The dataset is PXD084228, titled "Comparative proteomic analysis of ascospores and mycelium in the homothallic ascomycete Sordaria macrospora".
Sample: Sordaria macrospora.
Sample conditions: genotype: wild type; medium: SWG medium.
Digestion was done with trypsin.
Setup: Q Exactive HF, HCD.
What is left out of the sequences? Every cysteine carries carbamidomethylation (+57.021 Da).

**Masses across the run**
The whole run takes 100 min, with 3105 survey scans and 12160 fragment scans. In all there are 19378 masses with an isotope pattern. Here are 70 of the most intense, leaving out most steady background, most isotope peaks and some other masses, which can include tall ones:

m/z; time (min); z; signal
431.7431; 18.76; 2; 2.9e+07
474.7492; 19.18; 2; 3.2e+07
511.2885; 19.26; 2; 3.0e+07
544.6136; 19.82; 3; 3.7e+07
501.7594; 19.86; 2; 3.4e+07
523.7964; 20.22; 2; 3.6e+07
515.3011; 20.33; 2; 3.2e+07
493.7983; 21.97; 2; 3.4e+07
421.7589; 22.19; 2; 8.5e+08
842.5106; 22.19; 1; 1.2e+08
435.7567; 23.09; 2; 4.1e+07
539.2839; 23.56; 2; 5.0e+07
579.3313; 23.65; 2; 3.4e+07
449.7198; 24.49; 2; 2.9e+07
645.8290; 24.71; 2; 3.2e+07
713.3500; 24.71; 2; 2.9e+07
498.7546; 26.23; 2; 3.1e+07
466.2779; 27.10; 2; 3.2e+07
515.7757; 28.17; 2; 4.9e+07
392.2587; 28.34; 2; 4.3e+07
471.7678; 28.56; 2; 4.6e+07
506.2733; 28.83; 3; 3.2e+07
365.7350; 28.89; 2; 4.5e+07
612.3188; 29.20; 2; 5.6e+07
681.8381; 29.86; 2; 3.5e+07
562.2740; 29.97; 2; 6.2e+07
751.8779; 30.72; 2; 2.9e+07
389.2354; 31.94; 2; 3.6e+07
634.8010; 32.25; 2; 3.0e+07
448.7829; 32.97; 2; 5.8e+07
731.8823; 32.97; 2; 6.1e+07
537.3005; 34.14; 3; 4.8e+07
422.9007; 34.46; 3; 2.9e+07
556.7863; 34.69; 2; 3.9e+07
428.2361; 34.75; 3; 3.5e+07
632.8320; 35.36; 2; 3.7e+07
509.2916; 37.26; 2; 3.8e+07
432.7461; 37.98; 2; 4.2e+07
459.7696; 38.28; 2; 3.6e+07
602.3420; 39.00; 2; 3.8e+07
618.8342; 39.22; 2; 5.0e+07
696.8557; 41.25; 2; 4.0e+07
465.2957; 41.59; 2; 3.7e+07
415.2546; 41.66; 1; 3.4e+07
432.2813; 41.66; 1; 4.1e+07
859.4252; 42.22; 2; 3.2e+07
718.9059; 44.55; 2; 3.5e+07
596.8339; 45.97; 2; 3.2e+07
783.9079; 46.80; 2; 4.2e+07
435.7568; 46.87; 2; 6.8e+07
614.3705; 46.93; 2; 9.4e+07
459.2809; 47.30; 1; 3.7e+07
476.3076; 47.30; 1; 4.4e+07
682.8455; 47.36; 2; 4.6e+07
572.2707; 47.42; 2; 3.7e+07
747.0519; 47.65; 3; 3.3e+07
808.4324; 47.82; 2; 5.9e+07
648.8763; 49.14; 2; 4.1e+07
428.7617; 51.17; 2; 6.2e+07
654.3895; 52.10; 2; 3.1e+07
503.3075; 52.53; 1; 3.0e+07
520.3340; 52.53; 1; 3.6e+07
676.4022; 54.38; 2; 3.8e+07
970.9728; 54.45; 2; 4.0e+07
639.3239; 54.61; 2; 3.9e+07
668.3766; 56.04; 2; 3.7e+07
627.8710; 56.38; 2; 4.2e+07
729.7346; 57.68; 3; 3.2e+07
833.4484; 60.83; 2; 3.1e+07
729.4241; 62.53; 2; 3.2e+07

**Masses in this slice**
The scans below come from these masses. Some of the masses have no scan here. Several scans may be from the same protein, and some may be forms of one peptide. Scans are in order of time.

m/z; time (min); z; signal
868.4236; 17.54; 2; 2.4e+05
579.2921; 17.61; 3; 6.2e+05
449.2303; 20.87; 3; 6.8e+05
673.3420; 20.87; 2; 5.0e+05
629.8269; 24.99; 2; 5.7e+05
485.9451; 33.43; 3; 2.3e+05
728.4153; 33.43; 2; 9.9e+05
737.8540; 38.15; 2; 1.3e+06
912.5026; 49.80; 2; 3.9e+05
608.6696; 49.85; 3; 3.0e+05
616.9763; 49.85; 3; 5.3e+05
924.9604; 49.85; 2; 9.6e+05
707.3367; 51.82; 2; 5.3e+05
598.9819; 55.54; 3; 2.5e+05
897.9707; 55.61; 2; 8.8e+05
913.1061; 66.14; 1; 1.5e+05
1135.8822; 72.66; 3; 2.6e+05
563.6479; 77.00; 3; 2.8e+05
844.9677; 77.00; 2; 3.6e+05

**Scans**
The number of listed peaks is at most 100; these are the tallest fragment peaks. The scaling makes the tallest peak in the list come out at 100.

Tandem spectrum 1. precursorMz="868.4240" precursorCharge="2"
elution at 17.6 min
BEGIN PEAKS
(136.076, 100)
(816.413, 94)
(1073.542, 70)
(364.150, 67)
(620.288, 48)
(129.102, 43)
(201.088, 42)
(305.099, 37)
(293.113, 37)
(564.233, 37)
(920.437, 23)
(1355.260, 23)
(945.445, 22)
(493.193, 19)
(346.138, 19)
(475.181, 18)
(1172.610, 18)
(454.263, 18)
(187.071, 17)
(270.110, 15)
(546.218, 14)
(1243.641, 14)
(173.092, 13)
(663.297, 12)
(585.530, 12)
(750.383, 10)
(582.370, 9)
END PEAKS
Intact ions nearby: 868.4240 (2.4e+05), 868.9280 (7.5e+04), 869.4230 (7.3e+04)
Leading candidate: EAYEAVKEPVKGEEGT
Reliability: 99%
Assigned peaks: immonium Y (136.076) | a2 (173.092) | internal GE (187.071) | b2 (201.088) | internal YE (293.113) | b3-H2O (346.138) | b3 (364.150) | internal VKEP (454.263) | b4-H2O (475.181) | b4 (493.193) | b5-H2O (546.218) | b5 (564.233) | y6 (620.288) | b6 (663.297) | y8 (816.413) | b8 (920.437) | y9 (945.445) | y10 (1073.542) | y11 (1172.610) | y12 (1243.641)

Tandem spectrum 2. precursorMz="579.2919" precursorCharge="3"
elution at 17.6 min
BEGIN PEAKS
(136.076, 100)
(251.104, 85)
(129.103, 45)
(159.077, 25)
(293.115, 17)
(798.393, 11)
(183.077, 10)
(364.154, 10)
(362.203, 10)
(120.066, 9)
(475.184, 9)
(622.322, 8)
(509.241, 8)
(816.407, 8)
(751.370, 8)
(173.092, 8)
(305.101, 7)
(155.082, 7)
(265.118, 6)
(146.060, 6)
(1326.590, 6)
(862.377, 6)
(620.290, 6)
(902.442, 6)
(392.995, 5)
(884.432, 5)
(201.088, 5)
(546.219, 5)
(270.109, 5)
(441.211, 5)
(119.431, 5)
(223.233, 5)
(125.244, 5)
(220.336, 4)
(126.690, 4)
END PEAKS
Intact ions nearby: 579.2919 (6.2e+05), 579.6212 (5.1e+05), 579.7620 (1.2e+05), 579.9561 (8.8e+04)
The same neutral mass as scan 1, in a different charge state and at about the same time. Shared peaks include scan 1's b2, b3, y6 and y8.
Leading candidate: EAYEAVKEPVKGEEGT
Reliability: 90%
Assigned peaks: y1 (120.066) | immonium Y (136.076) | y2-H2O (159.077) | a2 (173.092) | b2-H2O (183.077) | b2 (201.088) | internal YE-CO (265.118) | internal YE (293.115) | b3 (364.154) | b4-H2O (475.184) | b9^2 (509.241) | b5-H2O (546.219) | y6 (620.290) | y12^2 (622.322) | y8-H2O (798.393) | y8 (816.407) | b8-H2O (902.442)

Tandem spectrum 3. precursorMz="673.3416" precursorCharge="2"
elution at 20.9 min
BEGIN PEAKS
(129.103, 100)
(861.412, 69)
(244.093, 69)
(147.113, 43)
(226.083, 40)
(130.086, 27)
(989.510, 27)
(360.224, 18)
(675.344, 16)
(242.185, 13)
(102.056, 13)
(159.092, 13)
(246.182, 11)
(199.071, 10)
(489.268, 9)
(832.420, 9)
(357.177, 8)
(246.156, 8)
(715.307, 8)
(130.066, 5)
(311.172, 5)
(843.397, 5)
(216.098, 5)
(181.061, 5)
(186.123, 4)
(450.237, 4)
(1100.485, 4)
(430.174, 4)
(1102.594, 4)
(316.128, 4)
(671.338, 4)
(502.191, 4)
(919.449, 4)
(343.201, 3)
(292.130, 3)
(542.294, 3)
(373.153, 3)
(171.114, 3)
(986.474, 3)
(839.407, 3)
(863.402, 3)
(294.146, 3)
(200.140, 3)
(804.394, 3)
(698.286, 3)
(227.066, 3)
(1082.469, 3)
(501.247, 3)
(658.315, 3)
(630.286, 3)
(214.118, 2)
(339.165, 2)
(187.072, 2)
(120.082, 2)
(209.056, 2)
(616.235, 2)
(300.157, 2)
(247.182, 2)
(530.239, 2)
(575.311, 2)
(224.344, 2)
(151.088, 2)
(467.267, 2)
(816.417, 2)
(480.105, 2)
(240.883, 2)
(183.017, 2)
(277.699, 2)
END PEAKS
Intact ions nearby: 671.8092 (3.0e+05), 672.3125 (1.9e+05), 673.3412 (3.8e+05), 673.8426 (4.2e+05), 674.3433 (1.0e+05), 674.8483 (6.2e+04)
Leading candidate: ENLKGEWENVK
Reliability: 99%
Assigned peaks: a1 (102.056) | y1-H2O (129.103) | y1-NH3 (130.086) | y1 (147.113) | immonium W (159.092) | internal KG (186.123) | internal GE (187.072) | internal NV (214.118) | a2 (216.098) | b2-H2O (226.083) | b2-NH3 (227.066) | internal LK (242.185) | b2 (244.093) | y2 (246.182) | internal EW (316.128) | b3-H2O (339.165) | y3-NH3 (343.201) | b3 (357.177) | y3 (360.224) | internal GEW (373.153) | internal WEN (430.174) | b4-H2O (467.267) | y4 (489.268) | internal KGEW (501.247) | internal GEWE (502.191) | b5 (542.294) | y5-NH3 (658.315) | b6 (671.338) | y5 (675.344) | y6 (804.394) | b7-H2O (839.407) | y7-H2O (843.397) | y7 (861.412) | y8 (989.510) | y9 (1102.594)

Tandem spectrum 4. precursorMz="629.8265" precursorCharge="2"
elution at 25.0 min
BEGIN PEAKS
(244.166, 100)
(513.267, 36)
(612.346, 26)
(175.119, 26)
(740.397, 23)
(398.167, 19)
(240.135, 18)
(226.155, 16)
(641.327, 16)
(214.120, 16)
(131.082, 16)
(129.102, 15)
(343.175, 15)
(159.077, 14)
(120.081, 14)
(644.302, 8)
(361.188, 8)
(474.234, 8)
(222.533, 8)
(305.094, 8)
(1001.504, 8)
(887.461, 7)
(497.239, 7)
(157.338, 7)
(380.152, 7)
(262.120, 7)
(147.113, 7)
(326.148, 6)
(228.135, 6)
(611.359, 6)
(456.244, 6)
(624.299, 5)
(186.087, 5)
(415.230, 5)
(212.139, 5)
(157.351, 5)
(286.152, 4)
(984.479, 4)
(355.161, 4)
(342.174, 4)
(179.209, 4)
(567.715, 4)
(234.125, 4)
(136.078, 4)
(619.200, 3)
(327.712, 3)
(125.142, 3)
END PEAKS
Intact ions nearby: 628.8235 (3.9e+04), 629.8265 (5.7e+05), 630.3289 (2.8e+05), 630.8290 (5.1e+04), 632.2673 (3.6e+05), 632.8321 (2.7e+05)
Leading candidate: GTVNFVQGPDPK
Reliability: 99%
Assigned peaks: immonium F (120.081) | y1-H2O (129.102) | a2 (131.082) | y1 (147.113) | b2 (159.077) | internal QG (186.087) | internal VN (214.120) | y2-H2O (226.155) | internal VQ (228.135) | internal NF-CO (234.125) | b3-H2O (240.135) | y2 (244.166) | internal NF (262.120) | b4-NH3 (355.161) | internal VNF (361.188) | internal QGPD (398.167) | y4 (456.244) | y5 (513.267) | y6-NH3 (624.299) | y6 (641.327) | y7 (740.397) | y8 (887.461) | y9-NH3 (984.479) | y9 (1001.504)

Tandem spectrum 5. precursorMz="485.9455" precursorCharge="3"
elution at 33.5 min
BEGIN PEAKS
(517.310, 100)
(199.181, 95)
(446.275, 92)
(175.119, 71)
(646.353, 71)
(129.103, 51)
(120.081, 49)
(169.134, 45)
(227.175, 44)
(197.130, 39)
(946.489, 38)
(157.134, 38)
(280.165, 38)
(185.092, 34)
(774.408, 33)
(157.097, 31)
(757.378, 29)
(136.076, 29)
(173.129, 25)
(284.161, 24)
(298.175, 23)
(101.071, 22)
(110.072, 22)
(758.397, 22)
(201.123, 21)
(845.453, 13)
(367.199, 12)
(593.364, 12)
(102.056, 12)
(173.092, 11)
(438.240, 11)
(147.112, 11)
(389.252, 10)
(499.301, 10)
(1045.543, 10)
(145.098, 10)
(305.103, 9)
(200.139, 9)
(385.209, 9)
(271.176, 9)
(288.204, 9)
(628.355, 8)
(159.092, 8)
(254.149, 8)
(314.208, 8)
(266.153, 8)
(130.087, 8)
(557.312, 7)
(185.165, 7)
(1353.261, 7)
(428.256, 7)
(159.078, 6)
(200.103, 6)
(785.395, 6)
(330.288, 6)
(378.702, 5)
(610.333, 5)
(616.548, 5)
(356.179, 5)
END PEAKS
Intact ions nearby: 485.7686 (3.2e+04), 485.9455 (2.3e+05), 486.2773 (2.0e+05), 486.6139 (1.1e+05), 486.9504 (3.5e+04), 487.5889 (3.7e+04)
Leading candidate: ILSPVTAQEAGTIR
Reliability: 99%
Assigned peaks: immonium Q (101.071) | immonium E (102.056) | internal TA-CO (145.098) | internal SP-CO (157.097) | internal GT (159.078) | internal PV-CO (169.134) | internal TA (173.092) | internal LS-CO (173.129) | y1 (175.119) | internal SP (185.092) | internal PV (197.130) | a2 (199.181) | internal AQ (200.103) | internal LS (201.123) | b2 (227.175) | y2-NH3 (271.176) | internal LSP-H2O (280.165) | internal SPV (284.161) | y2 (288.204) | internal LSP (298.175) | b3 (314.208) | y7-H2O^2 (378.702) | internal SPVT (385.209) | y3 (389.252) | y4-H2O (428.256) | y4 (446.275) | y5-H2O (499.301) | y5 (517.310) | b6-H2O (593.364) | y6 (646.353) | y7-NH3 (757.378) | y7 (774.408) | y8 (845.453) | y9 (946.489)

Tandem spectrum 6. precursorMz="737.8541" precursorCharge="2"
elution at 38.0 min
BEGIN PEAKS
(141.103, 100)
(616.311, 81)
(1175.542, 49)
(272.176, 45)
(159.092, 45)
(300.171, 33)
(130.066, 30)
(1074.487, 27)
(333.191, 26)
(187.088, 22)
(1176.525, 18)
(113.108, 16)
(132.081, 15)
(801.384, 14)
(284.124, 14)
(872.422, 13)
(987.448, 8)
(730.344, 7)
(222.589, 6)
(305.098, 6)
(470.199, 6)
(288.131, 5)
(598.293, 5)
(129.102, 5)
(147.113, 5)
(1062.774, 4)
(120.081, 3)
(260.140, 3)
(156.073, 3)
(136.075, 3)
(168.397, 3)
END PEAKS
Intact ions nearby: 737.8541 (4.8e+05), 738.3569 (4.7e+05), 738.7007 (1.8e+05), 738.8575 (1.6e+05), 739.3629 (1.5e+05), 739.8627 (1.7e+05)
Leading candidate: IWTSDAANPGEWK
Reliability: 99%
Assigned peaks: y1-H2O (129.102) | y1 (147.113) | immonium W (159.092) | a2 (272.176) | internal PGE (284.124) | b2 (300.171) | y2 (333.191) | internal PGEW (470.199) | y5-H2O (598.293) | y5 (616.311) | y6 (730.344) | y7 (801.384) | y8 (872.422) | y9 (987.448) | y10 (1074.487) | y11 (1175.542)

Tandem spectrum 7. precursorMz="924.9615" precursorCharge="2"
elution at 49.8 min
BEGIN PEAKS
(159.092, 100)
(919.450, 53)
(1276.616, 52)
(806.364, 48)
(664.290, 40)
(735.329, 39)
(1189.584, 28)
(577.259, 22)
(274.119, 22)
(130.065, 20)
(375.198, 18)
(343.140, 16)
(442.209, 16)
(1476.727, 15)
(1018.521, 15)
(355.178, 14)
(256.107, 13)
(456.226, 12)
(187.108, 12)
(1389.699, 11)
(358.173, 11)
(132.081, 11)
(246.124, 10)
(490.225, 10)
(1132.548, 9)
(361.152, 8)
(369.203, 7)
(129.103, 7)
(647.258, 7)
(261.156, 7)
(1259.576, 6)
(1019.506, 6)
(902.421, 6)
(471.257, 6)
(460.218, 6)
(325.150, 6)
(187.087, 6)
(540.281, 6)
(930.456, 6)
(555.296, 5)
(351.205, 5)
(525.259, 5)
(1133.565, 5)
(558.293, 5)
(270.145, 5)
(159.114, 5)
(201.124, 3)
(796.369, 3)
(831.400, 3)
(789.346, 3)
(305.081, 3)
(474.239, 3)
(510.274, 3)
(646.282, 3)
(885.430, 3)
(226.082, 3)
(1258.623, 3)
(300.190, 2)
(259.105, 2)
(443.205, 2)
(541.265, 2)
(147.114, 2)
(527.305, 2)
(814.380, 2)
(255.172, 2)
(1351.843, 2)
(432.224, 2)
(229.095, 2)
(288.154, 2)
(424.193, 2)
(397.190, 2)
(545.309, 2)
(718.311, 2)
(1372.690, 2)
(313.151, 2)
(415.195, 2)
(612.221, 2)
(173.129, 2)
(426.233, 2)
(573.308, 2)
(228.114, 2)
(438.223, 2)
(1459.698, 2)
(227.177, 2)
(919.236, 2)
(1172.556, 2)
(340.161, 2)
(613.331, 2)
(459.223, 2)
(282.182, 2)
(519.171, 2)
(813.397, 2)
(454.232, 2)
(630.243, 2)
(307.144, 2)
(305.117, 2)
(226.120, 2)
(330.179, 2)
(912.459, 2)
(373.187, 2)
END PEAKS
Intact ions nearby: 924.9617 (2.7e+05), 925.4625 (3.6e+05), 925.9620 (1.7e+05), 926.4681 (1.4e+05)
Leading candidate: VSWSLSGNVLAASSDNNK
Reliability: 99%
Assigned peaks: y1-H2O (129.103) | y1 (147.114) | immonium W (159.092) | a2 (159.114) | internal SL-CO (173.129) | b2 (187.108) | internal SL (201.124) | internal NN (229.095) | internal SW-CO (246.124) | internal SW-H2O (256.107) | internal SGN (259.105) | y2 (261.156) | internal SLS-H2O (270.145) | internal SW (274.119) | internal SLS (288.154) | internal SWS-H2O (343.140) | b3-H2O (355.178) | y3-NH3 (358.173) | internal SWS (361.152) | b3 (373.187) | y3 (375.198) | a4 (432.224) | b4-H2O (442.209) | b4 (460.218) | internal SWSL (474.239) | y4 (490.225) | a5 (545.309) | b5-H2O (555.296) | b5 (573.308) | y5 (577.259) | y6-H2O (646.282) | y6-NH3 (647.258) | y6 (664.290) | y7 (735.329) | y8-NH3 (789.346) | y8 (806.364) | b8-H2O (813.397) | b8-NH3 (814.380) | b8 (831.400) | y9-NH3 (902.421) | b9-H2O (912.459) | y9 (919.450) | y10 (1018.521) | y12-NH3 (1172.556) | y12 (1189.584) | y13-NH3 (1259.576) | y13 (1276.616) | y14 (1389.699) | y15-NH3 (1459.698) | y15 (1476.727)

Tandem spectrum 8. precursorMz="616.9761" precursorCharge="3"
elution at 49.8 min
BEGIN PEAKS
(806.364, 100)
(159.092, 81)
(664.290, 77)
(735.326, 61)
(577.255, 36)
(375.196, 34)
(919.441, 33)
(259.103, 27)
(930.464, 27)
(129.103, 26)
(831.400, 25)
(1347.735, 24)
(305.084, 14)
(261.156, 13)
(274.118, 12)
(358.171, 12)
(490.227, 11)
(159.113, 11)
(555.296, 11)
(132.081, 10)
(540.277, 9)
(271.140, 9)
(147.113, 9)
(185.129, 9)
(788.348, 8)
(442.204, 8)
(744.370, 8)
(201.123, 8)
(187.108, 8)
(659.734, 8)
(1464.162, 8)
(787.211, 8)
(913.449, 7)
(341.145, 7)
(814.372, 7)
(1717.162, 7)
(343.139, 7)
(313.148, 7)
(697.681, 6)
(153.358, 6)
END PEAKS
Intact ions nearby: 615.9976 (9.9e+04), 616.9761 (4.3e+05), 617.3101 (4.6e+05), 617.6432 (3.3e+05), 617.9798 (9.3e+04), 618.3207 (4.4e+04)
Same neutral mass as scan 7, at another charge and at about the same time. The peaks in common include that scan's y2, y3, y4, y5, y6, y7, y8 and y9.
Leading candidate: VSWSLSGNVLAASSDNNK
Reliability: 99%
Assigned peaks: y1-H2O (129.103) | y1 (147.113) | immonium W (159.092) | a2 (159.113) | internal LA (185.129) | b2 (187.108) | internal SL (201.123) | internal SGN (259.103) | y2 (261.156) | internal GNV (271.140) | internal SW (274.118) | y3-NH3 (358.171) | y3 (375.196) | b4-H2O (442.204) | y4 (490.227) | b5-H2O (555.296) | y5 (577.255) | y6 (664.290) | y7 (735.326) | y8-H2O (788.348) | y8 (806.364) | b8-NH3 (814.372) | b8 (831.400) | b9-NH3 (913.449) | y9 (919.441) | b9 (930.464)

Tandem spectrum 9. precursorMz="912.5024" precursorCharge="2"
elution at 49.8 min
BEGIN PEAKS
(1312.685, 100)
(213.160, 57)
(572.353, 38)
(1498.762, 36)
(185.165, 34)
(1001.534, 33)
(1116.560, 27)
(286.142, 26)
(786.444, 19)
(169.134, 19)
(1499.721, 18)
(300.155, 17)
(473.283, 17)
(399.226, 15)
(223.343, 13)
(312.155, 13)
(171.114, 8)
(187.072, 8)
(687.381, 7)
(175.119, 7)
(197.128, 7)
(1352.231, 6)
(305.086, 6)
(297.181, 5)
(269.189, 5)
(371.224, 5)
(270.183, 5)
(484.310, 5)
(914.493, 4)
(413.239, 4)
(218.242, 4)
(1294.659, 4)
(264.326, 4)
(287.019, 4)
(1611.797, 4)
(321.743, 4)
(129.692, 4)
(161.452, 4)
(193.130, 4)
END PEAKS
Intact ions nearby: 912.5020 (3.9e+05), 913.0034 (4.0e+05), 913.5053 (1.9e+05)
Leading candidate: VLIGEPVDSQVDVGAAVR
Reliability: 99%
Assigned peaks: internal PV-CO (169.134) | internal IG (171.114) | y1 (175.119) | a2 (185.165) | internal GE (187.072) | internal PV (197.128) | b2 (213.160) | internal IGE (300.155) | internal PVD (312.155) | internal LIGE (413.239) | y5 (473.283) | y6 (572.353) | y7 (687.381) | y8 (786.444) | y9 (914.493) | y10 (1001.534) | y11 (1116.560) | y13-H2O (1294.659) | y13 (1312.685) | y15 (1498.762)

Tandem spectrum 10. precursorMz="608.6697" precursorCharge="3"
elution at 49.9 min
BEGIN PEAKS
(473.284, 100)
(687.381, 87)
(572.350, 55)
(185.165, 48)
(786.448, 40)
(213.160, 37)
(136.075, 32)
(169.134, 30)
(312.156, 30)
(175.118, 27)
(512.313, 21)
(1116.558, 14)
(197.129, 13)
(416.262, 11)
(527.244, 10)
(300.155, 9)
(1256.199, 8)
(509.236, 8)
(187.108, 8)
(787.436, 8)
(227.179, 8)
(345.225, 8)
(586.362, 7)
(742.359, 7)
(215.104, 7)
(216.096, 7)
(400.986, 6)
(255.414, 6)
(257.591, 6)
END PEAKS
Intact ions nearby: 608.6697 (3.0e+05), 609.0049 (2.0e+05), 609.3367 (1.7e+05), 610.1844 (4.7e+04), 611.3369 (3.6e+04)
The same neutral mass as scan 9, at another charge and at about the same time. Recurring here: that scan's b2, y1, y5, y6, y7, y8 and y11.
Leading candidate: VLIGEPVDSQVDVGAAVR
Reliability: 99%
Assigned peaks: internal PV-CO (169.134) | y1 (175.118) | a2 (185.165) | internal VD-CO (187.108) | internal PV (197.129) | b2 (213.160) | internal VD (215.104) | internal IGE (300.155) | internal PVD (312.156) | y3 (345.225) | y4 (416.262) | y5 (473.284) | b5 (512.313) | internal PVDSQ (527.244) | y6 (572.350) | y7 (687.381) | y8 (786.448) | y11 (1116.558)

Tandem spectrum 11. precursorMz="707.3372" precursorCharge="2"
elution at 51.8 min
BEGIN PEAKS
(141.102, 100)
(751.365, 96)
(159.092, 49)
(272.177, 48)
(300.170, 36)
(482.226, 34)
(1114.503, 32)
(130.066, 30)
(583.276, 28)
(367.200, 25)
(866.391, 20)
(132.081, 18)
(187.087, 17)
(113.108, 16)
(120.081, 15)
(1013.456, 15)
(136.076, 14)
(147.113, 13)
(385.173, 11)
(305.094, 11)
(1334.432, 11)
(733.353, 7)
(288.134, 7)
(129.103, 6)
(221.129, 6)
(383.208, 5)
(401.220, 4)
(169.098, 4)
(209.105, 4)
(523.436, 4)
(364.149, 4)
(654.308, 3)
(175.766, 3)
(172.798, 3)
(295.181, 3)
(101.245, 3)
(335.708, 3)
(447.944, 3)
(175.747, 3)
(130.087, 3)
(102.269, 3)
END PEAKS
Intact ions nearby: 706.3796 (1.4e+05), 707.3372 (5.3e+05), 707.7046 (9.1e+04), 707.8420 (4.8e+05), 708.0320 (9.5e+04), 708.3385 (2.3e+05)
Leading candidate: IWTFDPATN[Deamidated]GYK
Reliability: 99%
Assigned peaks: immonium F (120.081) | y1-H2O (129.103) | y1-NH3 (130.087) | immonium Y (136.076) | internal PA-CO (141.102) | y1 (147.113) | immonium W (159.092) | internal PA (169.098) | a2 (272.177) | internal WT (288.134) | b2 (300.170) | internal TFD (364.149) | y3 (367.200) | b3-H2O (383.208) | internal DPAT (385.173) | b3 (401.220) | y4 (482.226) | y5 (583.276) | y6 (654.308) | y7-H2O (733.353) | y7 (751.365) | y8 (866.391) | y9 (1013.456) | y10 (1114.503)

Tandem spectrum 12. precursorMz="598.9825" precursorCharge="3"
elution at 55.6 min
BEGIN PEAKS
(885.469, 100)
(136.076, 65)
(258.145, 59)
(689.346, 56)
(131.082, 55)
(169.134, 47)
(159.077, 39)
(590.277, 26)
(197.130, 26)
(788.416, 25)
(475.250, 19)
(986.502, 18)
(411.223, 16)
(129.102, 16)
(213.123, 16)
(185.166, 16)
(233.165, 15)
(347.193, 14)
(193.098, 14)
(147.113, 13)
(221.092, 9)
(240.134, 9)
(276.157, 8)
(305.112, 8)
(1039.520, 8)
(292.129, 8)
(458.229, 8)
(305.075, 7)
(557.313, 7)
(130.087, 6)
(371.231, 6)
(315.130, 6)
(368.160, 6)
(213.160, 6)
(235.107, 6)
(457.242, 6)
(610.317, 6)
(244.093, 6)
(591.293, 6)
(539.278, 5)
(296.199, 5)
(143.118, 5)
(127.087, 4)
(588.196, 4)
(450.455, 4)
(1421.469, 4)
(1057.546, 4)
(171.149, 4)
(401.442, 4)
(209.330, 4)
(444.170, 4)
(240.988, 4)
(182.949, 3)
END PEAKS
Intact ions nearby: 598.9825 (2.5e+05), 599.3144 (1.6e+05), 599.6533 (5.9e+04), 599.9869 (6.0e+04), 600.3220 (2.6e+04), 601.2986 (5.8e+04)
Leading candidate: SAVLFGYATPVVDQAEK
Reliability: 99%
Assigned peaks: y1-H2O (129.102) | y1-NH3 (130.087) | a2 (131.082) | immonium Y (136.076) | y1 (147.113) | b2 (159.077) | internal PV-CO (169.134) | internal VL-CO (185.166) | internal GY-CO (193.098) | internal PV (197.130) | internal VL (213.160) | internal GY (221.092) | internal YA (235.107) | b3-H2O (240.134) | internal DQ (244.093) | b3 (258.145) | y2 (276.157) | internal GYA (292.129) | internal PVV (296.199) | internal DQA (315.130) | y3 (347.193) | internal FGY (368.160) | b4 (371.231) | internal PVVD (411.223) | internal DQAE (444.170) | y4-H2O (457.242) | y4-NH3 (458.229) | y4 (475.250) | b6-H2O (557.313) | y5 (590.277) | internal PVVDQA (610.317) | y6 (689.346) | y7 (788.416) | y8 (885.469) | y10 (1057.546)

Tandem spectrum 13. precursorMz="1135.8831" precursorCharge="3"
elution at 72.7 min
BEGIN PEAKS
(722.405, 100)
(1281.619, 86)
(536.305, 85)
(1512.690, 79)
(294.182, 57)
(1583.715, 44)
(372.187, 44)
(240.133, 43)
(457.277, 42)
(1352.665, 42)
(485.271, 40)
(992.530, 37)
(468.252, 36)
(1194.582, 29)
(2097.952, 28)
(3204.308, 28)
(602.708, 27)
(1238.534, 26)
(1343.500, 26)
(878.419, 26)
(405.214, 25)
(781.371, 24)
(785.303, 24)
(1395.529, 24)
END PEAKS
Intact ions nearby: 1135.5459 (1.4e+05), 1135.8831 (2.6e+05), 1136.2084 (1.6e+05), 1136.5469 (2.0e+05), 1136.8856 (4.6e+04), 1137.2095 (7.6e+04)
Leading candidate: ASVNIVSWSPHEAGCLLACASSDGNVSVLEFK with an M+1 precursor
Reliability: 90%
Assigned peaks: b3-H2O (240.133) | y2 (294.182) | b4 (372.187) | y3-H2O (405.214) | a5 (457.277) | b5 (485.271) | y4 (536.305) | y6 (722.405) | y9 (992.530) | y11 (1194.582) | y12 (1281.619) | y13 (1352.665) | y14 (1512.690) | y15 (1583.715)

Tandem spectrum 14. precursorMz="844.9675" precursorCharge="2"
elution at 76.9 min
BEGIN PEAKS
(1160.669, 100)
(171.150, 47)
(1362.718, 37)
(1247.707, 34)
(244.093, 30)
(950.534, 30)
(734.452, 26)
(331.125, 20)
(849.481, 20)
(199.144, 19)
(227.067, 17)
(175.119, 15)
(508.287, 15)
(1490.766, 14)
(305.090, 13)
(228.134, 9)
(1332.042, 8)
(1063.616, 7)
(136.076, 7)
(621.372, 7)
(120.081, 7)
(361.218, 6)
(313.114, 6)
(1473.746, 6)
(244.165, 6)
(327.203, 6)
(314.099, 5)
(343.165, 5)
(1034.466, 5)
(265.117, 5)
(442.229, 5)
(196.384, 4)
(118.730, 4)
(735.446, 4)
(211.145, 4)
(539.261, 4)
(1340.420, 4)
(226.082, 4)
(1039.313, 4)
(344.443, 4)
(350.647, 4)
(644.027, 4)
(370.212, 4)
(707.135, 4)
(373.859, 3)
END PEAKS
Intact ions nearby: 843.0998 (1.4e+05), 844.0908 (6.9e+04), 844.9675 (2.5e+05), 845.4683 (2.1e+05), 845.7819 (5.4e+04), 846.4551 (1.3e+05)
Leading candidate: VVQDSPLTDLIFSVR
Reliability: 99%
Assigned peaks: immonium F (120.081) | a2 (171.150) | y1 (175.119) | b2 (199.144) | internal PL (211.145) | internal VQ (228.134) | internal QD (244.093) | internal QDS-H2O (313.114) | b3 (327.203) | internal QDS (331.125) | y3 (361.218) | b4 (442.229) | y4 (508.287) | y5 (621.372) | y6 (734.452) | y7 (849.481) | y8 (950.534) | y9 (1063.616) | y10 (1160.669) | y11 (1247.707) | y12 (1362.718) | y13-NH3 (1473.746)

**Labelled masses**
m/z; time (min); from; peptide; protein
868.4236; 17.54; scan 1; EAYEAVKEPVKGEEGT; Flavin-nucleotide-binding protein (A0A8S8ZK57)
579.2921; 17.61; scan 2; EAYEAVKEPVKGEEGT; Flavin-nucleotide-binding protein (A0A8S8ZK57)
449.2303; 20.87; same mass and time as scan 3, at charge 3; ENLKGEWENVK; Protein transport protein SEC13 (A0A8S8ZSZ9)
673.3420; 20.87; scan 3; ENLKGEWENVK; Protein transport protein SEC13 (A0A8S8ZSZ9)
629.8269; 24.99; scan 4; GTVNFVQGPDPK; E2 ubiquitin-conjugating enzyme (A0A8S8ZKF3)
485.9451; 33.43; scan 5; ILSPVTAQEAGTIR; Fumarylacetoacetase-like C-terminal domain-containing protein (A0A8S9A0D3)
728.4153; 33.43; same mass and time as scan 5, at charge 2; ILSPVTAQEAGTIR; Fumarylacetoacetase-like C-terminal domain-containing protein (A0A8S9A0D3)
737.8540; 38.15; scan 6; IWTSDAANPGEWK; Protein transport protein SEC13 (A0A8S8ZSZ9)
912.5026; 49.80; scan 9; VLIGEPVDSQVDVGAAVR; Fumarylacetoacetase-like C-terminal domain-containing protein (A0A8S9A0D3)
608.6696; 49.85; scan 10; VLIGEPVDSQVDVGAAVR; Fumarylacetoacetase-like C-terminal domain-containing protein (A0A8S9A0D3)
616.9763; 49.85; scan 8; VSWSLSGNVLAASSDNNK; Protein transport protein SEC13 (A0A8S8ZSZ9)
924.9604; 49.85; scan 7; VSWSLSGNVLAASSDNNK; Protein transport protein SEC13 (A0A8S8ZSZ9)
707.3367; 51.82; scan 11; IWTFDPATN[Deamidated]GYK; Protein transport protein SEC13 (A0A8S8ZSZ9)
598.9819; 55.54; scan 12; SAVLFGYATPVVDQAEK; Flavin-nucleotide-binding protein (A0A8S8ZK57)
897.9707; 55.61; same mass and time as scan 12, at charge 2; SAVLFGYATPVVDQAEK; Flavin-nucleotide-binding protein (A0A8S8ZK57)
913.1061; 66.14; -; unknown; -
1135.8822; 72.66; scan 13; ASVNIVSWSPHEAGCLLACASSDGNVSVLEFK with an M+1 precursor; Protein transport protein SEC13 (A0A8S8ZSZ9)
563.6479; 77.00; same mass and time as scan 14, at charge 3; VVQDSPLTDLIFSVR; Fumarylacetoacetase-like C-terminal domain-containing protein (A0A8S9A0D3)
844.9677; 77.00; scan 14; VVQDSPLTDLIFSVR; Fumarylacetoacetase-like C-terminal domain-containing protein (A0A8S9A0D3)

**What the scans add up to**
- Scans 1, 2 and 12: 2 peptides of Flavin-nucleotide-binding protein (SMACR_03861, A0A8S8ZK57). These scans cover residues 127-143 and 252-267 of its 267 residues.
- Scans 3, 6, 7, 8, 11 and 13: 5 peptides of Protein transport protein SEC13 (SMACR_00646, A0A8S8ZSZ9). These scans cover residues 105-136, 192-203, 242-254, 267-284 and 290-300 of its 304 residues.
- Scans 5, 9, 10 and 14: 3 peptides of Fumarylacetoacetase-like C-terminal domain-containing protein (SMACR_01852, A0A8S9A0D3). These scans cover residues 18-35, 66-79 and 216-230 of its 291 residues.